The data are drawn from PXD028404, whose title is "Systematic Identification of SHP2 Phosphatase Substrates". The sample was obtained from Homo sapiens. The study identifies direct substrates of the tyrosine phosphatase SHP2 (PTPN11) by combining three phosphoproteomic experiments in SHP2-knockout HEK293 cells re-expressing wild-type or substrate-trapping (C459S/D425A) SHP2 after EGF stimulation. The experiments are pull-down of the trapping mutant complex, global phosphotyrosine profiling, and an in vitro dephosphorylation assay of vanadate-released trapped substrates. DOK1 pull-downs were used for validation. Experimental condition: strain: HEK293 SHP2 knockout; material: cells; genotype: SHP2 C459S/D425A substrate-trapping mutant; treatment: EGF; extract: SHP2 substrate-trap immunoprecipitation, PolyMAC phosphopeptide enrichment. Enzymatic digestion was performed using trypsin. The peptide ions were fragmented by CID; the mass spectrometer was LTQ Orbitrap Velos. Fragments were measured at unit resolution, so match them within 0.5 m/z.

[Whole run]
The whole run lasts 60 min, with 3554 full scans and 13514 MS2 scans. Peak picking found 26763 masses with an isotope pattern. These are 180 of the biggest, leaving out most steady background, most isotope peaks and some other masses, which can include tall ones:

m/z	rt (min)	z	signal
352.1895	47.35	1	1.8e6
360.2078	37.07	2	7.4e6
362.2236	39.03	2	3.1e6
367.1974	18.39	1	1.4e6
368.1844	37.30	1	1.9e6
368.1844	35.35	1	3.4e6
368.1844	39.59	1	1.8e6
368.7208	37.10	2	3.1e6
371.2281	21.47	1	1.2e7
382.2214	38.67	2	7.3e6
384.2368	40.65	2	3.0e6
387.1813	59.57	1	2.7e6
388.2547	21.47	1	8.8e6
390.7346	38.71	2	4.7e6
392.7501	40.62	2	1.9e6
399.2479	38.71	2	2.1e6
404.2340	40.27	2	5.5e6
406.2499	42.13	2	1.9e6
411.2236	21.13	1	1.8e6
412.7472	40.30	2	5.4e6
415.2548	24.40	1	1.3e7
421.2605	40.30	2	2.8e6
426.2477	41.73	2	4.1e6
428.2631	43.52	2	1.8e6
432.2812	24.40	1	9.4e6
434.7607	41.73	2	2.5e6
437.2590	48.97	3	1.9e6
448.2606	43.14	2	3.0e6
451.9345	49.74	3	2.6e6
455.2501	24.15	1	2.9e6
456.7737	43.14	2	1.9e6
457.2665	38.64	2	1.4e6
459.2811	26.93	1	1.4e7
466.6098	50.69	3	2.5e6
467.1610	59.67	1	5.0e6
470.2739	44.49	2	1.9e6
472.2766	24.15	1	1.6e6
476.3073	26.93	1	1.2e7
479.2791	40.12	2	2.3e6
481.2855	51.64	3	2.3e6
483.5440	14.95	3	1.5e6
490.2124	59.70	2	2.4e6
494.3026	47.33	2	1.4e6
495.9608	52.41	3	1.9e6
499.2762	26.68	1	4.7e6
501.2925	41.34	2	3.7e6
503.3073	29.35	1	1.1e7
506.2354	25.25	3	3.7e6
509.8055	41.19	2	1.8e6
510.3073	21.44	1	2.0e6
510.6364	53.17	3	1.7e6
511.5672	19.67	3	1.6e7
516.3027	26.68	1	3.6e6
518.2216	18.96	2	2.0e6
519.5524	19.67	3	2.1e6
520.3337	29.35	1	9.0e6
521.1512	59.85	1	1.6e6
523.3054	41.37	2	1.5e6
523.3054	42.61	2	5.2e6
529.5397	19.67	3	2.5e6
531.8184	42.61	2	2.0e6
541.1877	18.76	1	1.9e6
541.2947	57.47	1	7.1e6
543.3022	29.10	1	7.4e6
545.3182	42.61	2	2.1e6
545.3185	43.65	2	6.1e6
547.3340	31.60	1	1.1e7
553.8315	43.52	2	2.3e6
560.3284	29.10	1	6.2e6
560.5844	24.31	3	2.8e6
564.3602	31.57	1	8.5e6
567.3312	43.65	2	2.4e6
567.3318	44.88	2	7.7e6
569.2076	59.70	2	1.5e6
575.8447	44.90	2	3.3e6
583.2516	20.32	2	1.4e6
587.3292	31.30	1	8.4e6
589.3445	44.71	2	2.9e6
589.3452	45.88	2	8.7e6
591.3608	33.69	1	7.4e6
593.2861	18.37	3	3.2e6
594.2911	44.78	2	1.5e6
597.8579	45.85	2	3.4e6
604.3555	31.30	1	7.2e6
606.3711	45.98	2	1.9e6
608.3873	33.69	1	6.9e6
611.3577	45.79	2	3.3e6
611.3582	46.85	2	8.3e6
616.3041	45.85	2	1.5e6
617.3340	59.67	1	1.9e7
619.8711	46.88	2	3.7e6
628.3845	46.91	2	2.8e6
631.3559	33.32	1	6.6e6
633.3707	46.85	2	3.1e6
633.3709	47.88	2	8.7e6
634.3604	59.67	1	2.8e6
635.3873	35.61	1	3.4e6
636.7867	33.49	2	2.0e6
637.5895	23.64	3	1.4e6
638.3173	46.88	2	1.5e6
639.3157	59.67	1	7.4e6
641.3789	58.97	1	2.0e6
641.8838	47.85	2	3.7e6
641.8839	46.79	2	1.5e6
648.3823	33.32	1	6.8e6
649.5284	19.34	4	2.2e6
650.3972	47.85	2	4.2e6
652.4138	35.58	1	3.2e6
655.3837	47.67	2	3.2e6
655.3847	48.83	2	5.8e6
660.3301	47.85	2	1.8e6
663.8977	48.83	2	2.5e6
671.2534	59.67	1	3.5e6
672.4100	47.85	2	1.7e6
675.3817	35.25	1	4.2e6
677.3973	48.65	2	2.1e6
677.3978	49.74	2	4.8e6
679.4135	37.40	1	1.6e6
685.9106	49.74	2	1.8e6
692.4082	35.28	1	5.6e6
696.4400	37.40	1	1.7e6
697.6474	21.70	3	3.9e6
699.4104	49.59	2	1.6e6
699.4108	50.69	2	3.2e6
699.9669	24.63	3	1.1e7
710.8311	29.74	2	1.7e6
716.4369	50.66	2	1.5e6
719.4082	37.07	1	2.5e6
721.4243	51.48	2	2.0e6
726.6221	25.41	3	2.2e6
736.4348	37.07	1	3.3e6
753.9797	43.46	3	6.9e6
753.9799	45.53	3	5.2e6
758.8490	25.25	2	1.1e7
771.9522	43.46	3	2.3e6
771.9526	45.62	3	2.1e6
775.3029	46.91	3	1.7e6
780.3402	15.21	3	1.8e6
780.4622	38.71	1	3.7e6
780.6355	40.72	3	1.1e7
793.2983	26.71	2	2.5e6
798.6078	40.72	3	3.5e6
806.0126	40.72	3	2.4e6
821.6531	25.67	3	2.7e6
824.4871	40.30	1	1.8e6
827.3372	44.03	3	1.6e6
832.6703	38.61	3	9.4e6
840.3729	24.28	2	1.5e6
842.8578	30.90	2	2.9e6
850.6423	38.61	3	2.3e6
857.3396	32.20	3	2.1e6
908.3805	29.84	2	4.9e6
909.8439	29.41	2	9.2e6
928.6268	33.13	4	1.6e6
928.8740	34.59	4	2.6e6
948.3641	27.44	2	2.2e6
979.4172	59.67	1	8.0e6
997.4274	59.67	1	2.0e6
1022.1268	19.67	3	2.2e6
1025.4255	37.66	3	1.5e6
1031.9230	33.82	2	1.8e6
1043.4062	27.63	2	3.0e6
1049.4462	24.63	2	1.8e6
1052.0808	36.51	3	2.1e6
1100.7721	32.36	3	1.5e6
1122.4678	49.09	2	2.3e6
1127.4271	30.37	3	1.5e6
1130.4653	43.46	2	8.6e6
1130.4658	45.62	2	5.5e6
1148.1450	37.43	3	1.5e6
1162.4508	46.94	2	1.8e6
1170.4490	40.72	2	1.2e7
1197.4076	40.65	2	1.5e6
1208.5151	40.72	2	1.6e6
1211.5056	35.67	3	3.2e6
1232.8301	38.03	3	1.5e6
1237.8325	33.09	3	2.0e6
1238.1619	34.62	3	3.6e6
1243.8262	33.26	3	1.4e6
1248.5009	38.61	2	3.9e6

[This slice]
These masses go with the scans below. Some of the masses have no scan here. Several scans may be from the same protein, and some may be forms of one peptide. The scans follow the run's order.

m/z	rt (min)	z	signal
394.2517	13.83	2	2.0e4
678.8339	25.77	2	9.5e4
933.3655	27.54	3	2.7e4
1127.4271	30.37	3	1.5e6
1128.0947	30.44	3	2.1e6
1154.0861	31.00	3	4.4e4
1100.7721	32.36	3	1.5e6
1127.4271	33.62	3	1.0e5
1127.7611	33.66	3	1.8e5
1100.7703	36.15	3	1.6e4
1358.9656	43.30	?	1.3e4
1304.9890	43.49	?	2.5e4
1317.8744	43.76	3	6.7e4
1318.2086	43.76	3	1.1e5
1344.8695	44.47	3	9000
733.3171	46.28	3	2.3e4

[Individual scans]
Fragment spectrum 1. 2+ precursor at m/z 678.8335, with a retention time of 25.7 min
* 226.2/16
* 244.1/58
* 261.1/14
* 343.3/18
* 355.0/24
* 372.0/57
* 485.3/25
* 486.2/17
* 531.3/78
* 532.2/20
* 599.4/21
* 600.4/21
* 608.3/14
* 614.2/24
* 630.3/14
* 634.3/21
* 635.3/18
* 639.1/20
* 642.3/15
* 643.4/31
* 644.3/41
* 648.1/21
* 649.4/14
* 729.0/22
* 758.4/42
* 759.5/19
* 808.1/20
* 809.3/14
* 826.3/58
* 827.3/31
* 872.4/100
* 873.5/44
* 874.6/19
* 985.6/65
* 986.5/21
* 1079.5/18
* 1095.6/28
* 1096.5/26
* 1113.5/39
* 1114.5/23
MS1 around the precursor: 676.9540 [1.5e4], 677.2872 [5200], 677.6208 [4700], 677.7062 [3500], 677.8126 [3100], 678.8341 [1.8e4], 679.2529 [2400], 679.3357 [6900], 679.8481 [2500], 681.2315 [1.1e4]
Peak assignments: 244.1 y2, 343.3 y3, 531.3 y5, 644.3 y6, 758.4 y7, 872.4 y8, 985.6 y9, 372.0 b2, 485.3 b3, 826.3 b6, 226.2 y2-H2O, 355.0 b2-NH3, 1095.6 y10-H2O or b9-H2O, 1113.5 b9 or y10, 532.2 y5 isotope, 759.5 y7 isotope, 827.3 b6 isotope, 873.5 y8 isotope, 986.5 y9 isotope
Proposed sequence: Y(ph)QINNISTVPK
Chance of being right: 0.95
From: Tight junction protein 1 (TJP1, Q07157)

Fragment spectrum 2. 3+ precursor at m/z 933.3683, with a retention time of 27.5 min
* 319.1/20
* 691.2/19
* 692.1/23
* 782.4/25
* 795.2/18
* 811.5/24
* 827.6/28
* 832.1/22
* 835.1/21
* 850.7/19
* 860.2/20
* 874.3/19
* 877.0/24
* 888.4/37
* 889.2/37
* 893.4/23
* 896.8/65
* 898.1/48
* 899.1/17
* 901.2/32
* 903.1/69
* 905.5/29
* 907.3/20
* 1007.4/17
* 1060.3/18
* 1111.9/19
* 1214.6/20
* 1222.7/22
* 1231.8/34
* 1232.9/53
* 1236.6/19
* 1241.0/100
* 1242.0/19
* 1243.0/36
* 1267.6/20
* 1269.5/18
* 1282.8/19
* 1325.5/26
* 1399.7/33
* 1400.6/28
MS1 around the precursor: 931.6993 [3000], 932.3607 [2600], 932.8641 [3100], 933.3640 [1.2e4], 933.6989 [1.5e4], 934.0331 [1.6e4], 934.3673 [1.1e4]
Peak assignments: 319.1 y2, 1236.6 y10, 1399.7 y11, 827.6 b10, 896.8 b21(2+), 1282.8 b17-H2O, 1060.3 b24-H2O(2+), 1231.8 b27-H2O(2+), 1400.6 y11 isotope
Proposed sequence: QGGAGPSQGSGGGTGGSVYTEDNDDDLY(ph)G
Chance of being right: 0.60
From: Transitional endoplasmic reticulum ATPase (VCP, P55072), if the peptide is right

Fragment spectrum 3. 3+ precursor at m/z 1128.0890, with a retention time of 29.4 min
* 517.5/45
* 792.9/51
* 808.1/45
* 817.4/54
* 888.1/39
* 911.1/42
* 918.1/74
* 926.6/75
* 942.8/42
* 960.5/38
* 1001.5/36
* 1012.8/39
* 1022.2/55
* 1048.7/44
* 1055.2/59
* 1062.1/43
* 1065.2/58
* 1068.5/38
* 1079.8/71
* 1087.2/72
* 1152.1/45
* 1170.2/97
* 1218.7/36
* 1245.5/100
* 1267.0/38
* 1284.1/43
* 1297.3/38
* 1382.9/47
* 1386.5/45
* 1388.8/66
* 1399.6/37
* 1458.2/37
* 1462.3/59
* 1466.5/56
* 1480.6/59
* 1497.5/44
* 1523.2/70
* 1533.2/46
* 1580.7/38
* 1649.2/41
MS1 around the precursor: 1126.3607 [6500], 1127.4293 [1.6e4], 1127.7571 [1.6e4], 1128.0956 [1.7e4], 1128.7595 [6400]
Peak assignments: no ion series assigned
Proposed sequence: no confident match

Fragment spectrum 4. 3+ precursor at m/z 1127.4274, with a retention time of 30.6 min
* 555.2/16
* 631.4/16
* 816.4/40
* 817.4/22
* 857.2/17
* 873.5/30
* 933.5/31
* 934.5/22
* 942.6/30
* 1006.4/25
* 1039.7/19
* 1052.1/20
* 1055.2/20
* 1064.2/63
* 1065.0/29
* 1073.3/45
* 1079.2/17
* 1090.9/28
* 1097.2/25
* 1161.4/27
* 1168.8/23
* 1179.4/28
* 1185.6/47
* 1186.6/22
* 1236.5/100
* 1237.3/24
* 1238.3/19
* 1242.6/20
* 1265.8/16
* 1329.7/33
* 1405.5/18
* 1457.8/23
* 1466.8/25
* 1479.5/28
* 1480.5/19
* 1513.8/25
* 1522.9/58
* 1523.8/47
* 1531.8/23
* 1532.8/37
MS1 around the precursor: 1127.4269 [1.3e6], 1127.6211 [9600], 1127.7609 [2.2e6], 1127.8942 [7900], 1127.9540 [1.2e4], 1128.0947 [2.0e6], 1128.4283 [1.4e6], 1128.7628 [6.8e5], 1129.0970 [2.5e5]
Peak assignments: 1006.4 y8, 1236.5 y10, 631.4 b6, 816.4 b9, 873.5 b10, 1185.6 b13, 1242.6 b14, 1329.7 b15, 1073.3 b24(2+), 1531.8 b32(2+), 1064.2 b24-H2O(2+), 1522.9 b32-H2O(2+), 817.4 b9 isotope, 1186.6 b13 isotope
Proposed sequence: FPSGNQGGAGPSQGSGGGTGGS(ph)VYTEDNDDDLY(ph)G
Chance of being right: 0.15
Alternatives: FPSGNQGGAGPSQGSGGGTGGSVY(ph)TEDNDDDLY(ph)G 0.15; FPSGNQGGAGPSQGS(ph)GGGTGGSVYTEDNDDDLY(ph)G 0.10; FPSGNQGGAGPSQGSGGGT(ph)GGSVYTEDNDDDLY(ph)G 0.05
From: Transitional endoplasmic reticulum ATPase (VCP, P55072), if the peptide is right

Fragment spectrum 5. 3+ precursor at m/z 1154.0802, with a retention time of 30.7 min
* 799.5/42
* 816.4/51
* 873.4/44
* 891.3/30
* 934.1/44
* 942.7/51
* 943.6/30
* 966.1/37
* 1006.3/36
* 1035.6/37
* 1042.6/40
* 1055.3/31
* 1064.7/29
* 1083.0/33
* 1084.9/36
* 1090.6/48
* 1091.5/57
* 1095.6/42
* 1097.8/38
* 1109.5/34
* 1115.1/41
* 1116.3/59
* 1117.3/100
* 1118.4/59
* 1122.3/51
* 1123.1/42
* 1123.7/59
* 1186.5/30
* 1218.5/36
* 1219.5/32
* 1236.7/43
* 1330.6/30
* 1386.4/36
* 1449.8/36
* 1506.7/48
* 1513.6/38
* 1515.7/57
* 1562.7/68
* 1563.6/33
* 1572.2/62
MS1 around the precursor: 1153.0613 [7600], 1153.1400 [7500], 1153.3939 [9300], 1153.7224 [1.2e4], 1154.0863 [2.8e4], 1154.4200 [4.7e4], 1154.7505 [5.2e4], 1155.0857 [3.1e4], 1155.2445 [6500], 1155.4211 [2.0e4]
Peak assignments: no ion series assigned
Proposed sequence: unidentified

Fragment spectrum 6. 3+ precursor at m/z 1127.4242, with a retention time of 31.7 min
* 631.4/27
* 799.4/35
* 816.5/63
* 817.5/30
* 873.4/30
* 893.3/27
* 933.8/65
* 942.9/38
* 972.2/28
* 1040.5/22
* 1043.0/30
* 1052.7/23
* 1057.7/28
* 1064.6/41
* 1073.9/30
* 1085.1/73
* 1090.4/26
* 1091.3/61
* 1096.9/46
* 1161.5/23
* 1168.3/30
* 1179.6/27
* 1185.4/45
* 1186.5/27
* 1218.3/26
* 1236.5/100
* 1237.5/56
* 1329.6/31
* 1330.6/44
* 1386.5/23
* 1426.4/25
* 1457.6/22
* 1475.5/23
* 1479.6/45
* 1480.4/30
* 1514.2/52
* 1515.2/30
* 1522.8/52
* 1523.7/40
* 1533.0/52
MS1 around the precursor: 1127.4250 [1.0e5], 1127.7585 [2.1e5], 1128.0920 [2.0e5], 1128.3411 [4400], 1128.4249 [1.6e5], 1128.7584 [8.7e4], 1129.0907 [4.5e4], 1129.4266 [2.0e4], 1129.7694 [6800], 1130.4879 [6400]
Peak assignments: 1236.5 y10, 1479.6 y11, 631.4 b6, 816.5 b9, 873.4 b10, 1057.7 b12, 1185.4 b13, 1329.6 b15, 1457.6 b30(2+), 799.4 b9-NH3, 1040.5 b12-NH3, 1522.8 b32-H3PO4(2+), 817.5 b9 isotope, 1186.5 b13 isotope, 1237.5 y10 isotope, 1480.4 y11 isotope
Proposed sequence: FPSGNQGGAGPSQGSGGGTGGSVY(ph)T(ph)EDNDDDLYG
Chance of being right: 0.35
Alternatives: FPSGNQGGAGPSQGSGGGTGGS(ph)VY(ph)TEDNDDDLYG 0.20; FPSGNQGGAGPSQGSGGGTGGS(ph)VYT(ph)EDNDDDLYG 0.10; FPSGNQGGAGPSQGSGGGT(ph)GGSVY(ph)TEDNDDDLYG 0.05
From: Transitional endoplasmic reticulum ATPase (VCP, P55072), if the peptide is right

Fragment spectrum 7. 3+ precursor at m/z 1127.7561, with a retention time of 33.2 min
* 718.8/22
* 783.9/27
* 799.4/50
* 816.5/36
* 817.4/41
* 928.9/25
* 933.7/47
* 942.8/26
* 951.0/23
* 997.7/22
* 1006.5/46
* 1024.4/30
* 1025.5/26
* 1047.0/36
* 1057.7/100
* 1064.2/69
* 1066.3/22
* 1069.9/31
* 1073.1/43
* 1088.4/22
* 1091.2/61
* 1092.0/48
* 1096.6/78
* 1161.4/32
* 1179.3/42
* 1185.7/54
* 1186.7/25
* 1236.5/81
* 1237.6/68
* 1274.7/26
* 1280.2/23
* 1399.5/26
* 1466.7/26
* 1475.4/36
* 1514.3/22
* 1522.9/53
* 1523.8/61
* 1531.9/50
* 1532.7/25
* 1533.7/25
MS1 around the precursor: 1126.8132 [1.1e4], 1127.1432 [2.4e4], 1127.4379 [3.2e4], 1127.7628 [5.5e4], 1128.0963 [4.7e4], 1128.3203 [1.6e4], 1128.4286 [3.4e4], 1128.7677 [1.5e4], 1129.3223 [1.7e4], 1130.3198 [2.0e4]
Peak assignments: 1006.5 y8, 1236.5 y10, 1399.5 y11, 817.4 b9, 1475.4 b31(2+), 1531.9 b32(2+), 799.4 b9-H2O, 933.7 b22-H2O(2+), 1024.4 b24-H3PO4(2+), 1466.7 b31-H2O(2+), 942.8 b22(2+) or b23-H3PO4(2+), 1237.6 y10 isotope
Proposed sequence: FPSGN(deam)QGGAGPSQGSGGGTGGS(ph)VYTEDNDDDLY(ph)G
Chance of being right: 0.25
Alternatives: FPSGNQGGAGPSQGSGGGTGGSVY(ph)TEDNDDDLY(ph)G via the M+1 peak 0.05; FPSGNQ(deam)GGAGPSQGSGGGTGGS(ph)VYTEDNDDDLY(ph)G 0.05; FPSGNQGGAGPSQGSGGGTGGS(ph)VYTEDNDDDLY(ph)G via the M+1 peak 0.05
From: Transitional endoplasmic reticulum ATPase (VCP, P55072), if the peptide is right

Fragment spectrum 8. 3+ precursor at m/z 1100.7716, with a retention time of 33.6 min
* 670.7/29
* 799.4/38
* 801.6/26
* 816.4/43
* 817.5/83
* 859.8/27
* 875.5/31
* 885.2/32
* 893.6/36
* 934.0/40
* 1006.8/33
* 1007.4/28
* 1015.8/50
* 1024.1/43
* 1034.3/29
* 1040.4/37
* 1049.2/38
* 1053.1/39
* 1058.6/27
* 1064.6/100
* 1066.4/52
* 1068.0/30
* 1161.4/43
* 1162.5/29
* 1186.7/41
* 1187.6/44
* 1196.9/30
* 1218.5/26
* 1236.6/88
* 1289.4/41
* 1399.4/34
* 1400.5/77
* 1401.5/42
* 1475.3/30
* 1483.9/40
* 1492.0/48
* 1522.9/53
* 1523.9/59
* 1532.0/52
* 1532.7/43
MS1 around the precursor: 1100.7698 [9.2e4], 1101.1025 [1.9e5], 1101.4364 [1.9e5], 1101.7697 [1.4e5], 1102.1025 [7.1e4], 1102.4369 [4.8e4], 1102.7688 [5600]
Peak assignments: 1399.4 y11, 1058.6 y21(2+), 816.4 b9, 801.6 b19(2+), 1475.3 b31(2+), 1532.0 b32(2+)
Proposed sequence: FPSGNQGGAGPSQGSGGGTGGSVY(ph)TEDNDDDLYG
Chance of being right: 0.25
Alternatives: FPSGNQGGAGPSQGSGGGTGGSVYTEDNDDDLY(ph)G 0.25
From: Transitional endoplasmic reticulum ATPase (VCP, P55072), if the peptide is right

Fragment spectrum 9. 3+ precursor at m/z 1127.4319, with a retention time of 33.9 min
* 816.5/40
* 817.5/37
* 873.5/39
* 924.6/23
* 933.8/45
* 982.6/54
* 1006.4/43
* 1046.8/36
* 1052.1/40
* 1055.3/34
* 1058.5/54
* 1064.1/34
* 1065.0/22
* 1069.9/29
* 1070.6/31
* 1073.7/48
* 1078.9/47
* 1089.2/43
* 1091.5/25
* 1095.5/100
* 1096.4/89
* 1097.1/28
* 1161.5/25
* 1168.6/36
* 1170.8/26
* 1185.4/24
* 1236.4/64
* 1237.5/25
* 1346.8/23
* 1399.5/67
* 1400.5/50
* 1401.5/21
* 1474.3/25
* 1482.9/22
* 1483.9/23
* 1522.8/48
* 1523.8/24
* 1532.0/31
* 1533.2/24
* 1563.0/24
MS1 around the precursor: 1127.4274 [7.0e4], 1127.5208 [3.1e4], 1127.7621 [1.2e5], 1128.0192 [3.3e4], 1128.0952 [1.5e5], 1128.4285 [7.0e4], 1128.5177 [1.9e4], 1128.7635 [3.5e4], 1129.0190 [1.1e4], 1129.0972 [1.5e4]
Peak assignments: 1055.3 y9, 1399.5 y11, 816.5 b9, 873.5 b10, 1185.4 b13, 982.6 b23-H2O(2+), 1064.1 b24-H3PO4(2+), 1522.8 b32-H3PO4(2+), 1400.5 y11 isotope
Proposed sequence: FPSGNQGGAGPSQGS(ph)GGGTGGSVY(ph)TEDNDDDLYG
Chance of being right: 0.10
Alternatives: FPSGNQGGAGPSQGSGGGT(ph)GGSVY(ph)TEDNDDDLYG 0.05; FPSGNQGGAGPSQGSGGGTGGS(ph)VY(ph)TEDNDDDLYG 0.05
From: Transitional endoplasmic reticulum ATPase (VCP, P55072), if the peptide is right

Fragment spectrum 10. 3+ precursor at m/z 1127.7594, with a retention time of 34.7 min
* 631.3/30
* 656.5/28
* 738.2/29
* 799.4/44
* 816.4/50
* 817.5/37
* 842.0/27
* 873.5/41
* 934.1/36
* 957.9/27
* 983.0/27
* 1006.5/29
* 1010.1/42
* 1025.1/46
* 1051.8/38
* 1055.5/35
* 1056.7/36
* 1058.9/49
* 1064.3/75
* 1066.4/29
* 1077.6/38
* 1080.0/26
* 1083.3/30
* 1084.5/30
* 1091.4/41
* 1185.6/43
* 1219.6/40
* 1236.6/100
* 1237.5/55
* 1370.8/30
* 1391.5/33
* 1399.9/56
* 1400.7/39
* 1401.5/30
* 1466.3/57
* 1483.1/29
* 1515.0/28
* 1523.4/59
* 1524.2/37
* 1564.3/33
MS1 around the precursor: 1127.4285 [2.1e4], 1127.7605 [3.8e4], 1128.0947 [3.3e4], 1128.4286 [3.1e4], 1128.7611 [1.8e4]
Peak assignments: 1055.5 y9, 631.3 b6, 816.4 b9, 873.5 b10, 1185.6 b13, 1399.9 b29(2+), 1515.0 b31(2+), 799.4 b9-NH3, 656.5 b15-H3PO4(2+), 1236.6 b27-H3PO4(2+), 1466.3 b31-H3PO4(2+)
Proposed sequence: FPSGNQGGAGPSQGS(ph)GGGTGGSVY(ph)TEDNDDDLYG via the M+1 peak
Chance of being right: 0.15
Alternatives: FPSGNQGGAGPSQGS(ph)GGGTGGS(ph)VYTEDNDDDLYG via the M+1 peak 0.10; FPSGNQGGAGPS(ph)QGSGGGTGGSVY(ph)TEDNDDDLYG via the M+1 peak 0.10; FPSGNQGGAGPS(ph)QGSGGGTGGS(ph)VYTEDNDDDLYG via the M+1 peak 0.05
From: Transitional endoplasmic reticulum ATPase (VCP, P55072), if the peptide is right

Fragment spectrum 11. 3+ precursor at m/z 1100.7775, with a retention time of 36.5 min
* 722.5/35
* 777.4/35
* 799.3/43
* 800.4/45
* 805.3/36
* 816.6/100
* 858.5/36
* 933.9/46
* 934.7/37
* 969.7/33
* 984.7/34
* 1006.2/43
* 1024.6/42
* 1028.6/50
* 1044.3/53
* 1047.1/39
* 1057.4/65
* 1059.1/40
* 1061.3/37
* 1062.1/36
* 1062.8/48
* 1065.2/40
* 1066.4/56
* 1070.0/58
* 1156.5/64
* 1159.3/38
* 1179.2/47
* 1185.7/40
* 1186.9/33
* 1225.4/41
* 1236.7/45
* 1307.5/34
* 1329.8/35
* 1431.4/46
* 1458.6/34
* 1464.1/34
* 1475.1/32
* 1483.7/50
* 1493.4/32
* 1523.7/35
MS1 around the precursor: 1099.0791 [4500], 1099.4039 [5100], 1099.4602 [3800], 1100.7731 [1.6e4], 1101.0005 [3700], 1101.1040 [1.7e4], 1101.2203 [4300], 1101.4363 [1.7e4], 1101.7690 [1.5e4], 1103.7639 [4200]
Peak assignments: 1156.5 y10, 816.6 b9, 1057.4 b12, 1185.7 b13, 1329.8 b15, 722.5 b17(2+), 858.5 b21(2+), 1475.1 b31(2+)
Proposed sequence: FPSGNQGGAGPSQGSGGGTGGSVY(ph)TEDNDDDLYG
Chance of being right: 0.35
Alternatives: FPSGNQGGAGPSQGSGGGTGGSVYTEDNDDDLY(ph)G 0.10; FPSGNQGGAGPSQGSGGGTGGS(ph)VYTEDNDDDLYG 0.10
From: Transitional endoplasmic reticulum ATPase (VCP, P55072), if the peptide is right

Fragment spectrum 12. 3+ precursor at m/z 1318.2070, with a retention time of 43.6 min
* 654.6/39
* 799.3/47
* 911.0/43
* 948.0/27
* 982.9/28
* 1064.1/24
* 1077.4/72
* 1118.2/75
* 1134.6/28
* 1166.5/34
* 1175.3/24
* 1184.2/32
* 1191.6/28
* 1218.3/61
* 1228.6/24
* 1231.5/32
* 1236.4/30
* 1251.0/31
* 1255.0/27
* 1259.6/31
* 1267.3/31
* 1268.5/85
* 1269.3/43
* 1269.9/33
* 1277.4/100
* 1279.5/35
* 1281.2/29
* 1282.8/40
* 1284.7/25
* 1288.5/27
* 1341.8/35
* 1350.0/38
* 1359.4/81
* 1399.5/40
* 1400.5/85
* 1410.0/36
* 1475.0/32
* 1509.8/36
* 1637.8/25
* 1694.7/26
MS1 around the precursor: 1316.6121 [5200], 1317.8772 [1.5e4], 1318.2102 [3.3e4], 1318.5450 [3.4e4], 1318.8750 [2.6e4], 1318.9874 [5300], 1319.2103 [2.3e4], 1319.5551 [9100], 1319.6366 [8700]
Peak assignments: 1236.4 y10, 1399.5 y11, 799.3 b7, 948.0 b20(2+), 1077.4 b24(2+), 1277.4 b29(2+), 1359.4 b30(2+), 1410.0 b31(2+), 1694.7 b36-H2O(2+), 982.9 b21-H2O(2+) or b21-NH3(2+)
Proposed sequence: GFGSFRFPSGN(deam)QGGAGPSQGSGGGTGGSVYTEDNDDDLY(ph)G
Chance of being right: 0.35
Alternatives: GFGSFRFPSGNQGGAGPSQ(deam)GSGGGTGGSVYTEDNDDDLY(ph)G 0.10; GFGSFRFPSGNQ(deam)GGAGPSQGSGGGTGGSVYTEDNDDDLY(ph)G 0.10; GFGSFRFPSGNQGGAGPSQGSGGGTGGSVYTEDNDDDLY(ph)G via the M+1 peak 0.05
From: Transitional endoplasmic reticulum ATPase (VCP, P55072), if the peptide is right

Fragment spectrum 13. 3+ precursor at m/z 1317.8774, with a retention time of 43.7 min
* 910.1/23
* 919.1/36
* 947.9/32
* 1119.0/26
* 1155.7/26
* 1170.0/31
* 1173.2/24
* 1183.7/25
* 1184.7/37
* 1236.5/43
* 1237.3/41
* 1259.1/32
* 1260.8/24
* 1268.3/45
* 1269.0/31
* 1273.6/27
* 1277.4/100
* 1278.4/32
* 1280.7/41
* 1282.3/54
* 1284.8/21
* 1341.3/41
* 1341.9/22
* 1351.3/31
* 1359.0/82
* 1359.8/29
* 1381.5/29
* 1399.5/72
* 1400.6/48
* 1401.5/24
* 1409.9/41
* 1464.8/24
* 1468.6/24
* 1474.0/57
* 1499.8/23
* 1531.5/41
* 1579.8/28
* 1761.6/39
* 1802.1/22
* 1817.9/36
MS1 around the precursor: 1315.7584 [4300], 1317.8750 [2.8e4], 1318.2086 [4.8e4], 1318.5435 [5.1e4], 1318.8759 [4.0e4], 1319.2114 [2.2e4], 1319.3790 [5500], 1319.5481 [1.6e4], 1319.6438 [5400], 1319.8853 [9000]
Peak assignments: 1236.5 y10, 1399.5 y11, 1802.1 y36(2+), 919.1 b19(2+), 947.9 b20(2+), 1155.7 b26(2+), 1277.4 b29(2+), 1359.0 b30(2+), 1474.0 b32(2+), 1531.5 b33(2+), 1381.5 y11-H2O, 910.1 b19-H2O(2+), 1464.8 b32-H2O(2+), 1400.6 y11 isotope
Proposed sequence: GFGSFRFPSGNQGGAGPSQGSGGGTGGSVYTEDNDDDLY(ph)G
Chance of being right: 0.80
From: Transitional endoplasmic reticulum ATPase (VCP, P55072), if the peptide is right

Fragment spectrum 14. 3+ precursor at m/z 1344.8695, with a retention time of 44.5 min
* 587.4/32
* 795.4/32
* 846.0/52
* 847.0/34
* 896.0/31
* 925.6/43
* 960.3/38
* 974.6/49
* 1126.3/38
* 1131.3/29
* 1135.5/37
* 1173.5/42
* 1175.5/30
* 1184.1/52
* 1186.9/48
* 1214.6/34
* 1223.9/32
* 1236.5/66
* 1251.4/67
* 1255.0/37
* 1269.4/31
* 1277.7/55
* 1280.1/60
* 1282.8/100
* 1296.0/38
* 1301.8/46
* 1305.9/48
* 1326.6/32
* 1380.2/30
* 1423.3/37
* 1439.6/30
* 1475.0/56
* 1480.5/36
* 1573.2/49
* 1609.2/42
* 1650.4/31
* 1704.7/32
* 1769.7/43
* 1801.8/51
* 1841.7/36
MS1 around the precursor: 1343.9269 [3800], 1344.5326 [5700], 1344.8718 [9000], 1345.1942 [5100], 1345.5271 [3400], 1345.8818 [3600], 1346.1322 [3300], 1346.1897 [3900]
Peak assignments: no ion series assigned
Proposed sequence: none found

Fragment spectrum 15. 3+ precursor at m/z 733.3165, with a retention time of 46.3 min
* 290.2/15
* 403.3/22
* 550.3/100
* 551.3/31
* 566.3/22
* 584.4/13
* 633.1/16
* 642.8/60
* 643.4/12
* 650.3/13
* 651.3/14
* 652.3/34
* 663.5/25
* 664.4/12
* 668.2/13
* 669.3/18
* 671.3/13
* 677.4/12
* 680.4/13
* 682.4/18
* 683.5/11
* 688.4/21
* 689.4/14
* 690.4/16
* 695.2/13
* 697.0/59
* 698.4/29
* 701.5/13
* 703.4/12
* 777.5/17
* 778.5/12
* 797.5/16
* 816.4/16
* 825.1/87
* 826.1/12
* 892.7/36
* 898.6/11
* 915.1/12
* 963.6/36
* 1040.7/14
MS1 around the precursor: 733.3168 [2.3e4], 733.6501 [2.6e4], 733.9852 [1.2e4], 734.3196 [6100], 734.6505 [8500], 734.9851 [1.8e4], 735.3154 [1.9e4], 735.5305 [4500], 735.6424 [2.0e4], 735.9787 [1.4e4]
Peak assignments: 290.2 y2, 403.3 y3, 550.3 y4, 663.5 y5, 777.5 y6, 892.7 y7, 651.3 y11(2+), 701.5 y12(2+), 682.4 b6, 797.5 b7, 825.1 b15(2+), 898.6 b16(2+), 584.4 b6-H3PO4, 963.6 b18-H3PO4(2+), 551.3 y4 isotope, 664.4 y5 isotope
Proposed sequence: VSS(ph)QAEDTSSSFDNLFIDR
Chance of being right: 0.45
Alternatives: VS(ph)SQAEDTSSSFDNLFIDR 0.45
From: DNA-directed RNA polymerase II subunit GRINL1A (POLR2M, P0CAP2)

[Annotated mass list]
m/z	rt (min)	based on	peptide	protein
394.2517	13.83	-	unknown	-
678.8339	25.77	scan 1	Y(ph)QINNISTVPK	TJP1
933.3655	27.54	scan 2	QGGAGPSQGSGGGTGGSVYTEDNDDDLY(ph)G (uncertain)	VCP, if the peptide is right
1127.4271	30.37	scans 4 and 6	FPSGNQGGAGPSQGSGGGTGGSVY(ph)T(ph)EDNDDDLYG (only a guess)	VCP, if the peptide is right
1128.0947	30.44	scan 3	unknown	-
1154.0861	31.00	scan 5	unknown	-
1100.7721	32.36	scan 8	FPSGNQGGAGPSQGSGGGTGGSVY(ph)TEDNDDDLYG (only a guess)	VCP, if the peptide is right
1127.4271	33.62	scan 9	FPSGNQGGAGPSQGS(ph)GGGTGGSVY(ph)TEDNDDDLYG (only a guess)	VCP, if the peptide is right
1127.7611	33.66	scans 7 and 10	FPSGN(deam)QGGAGPSQGSGGGTGGS(ph)VYTEDNDDDLY(ph)G (only a guess)	VCP, if the peptide is right
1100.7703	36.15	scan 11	FPSGNQGGAGPSQGSGGGTGGSVY(ph)TEDNDDDLYG (only a guess)	VCP, if the peptide is right
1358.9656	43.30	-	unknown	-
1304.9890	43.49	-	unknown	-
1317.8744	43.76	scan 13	GFGSFRFPSGNQGGAGPSQGSGGGTGGSVYTEDNDDDLY(ph)G (uncertain)	VCP, if the peptide is right
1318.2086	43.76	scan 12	GFGSFRFPSGN(deam)QGGAGPSQGSGGGTGGSVYTEDNDDDLY(ph)G (only a guess)	VCP, if the peptide is right
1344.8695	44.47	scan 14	unknown	-
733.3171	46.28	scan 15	VSS(ph)QAEDTSSSFDNLFIDR (site uncertain)	POLR2M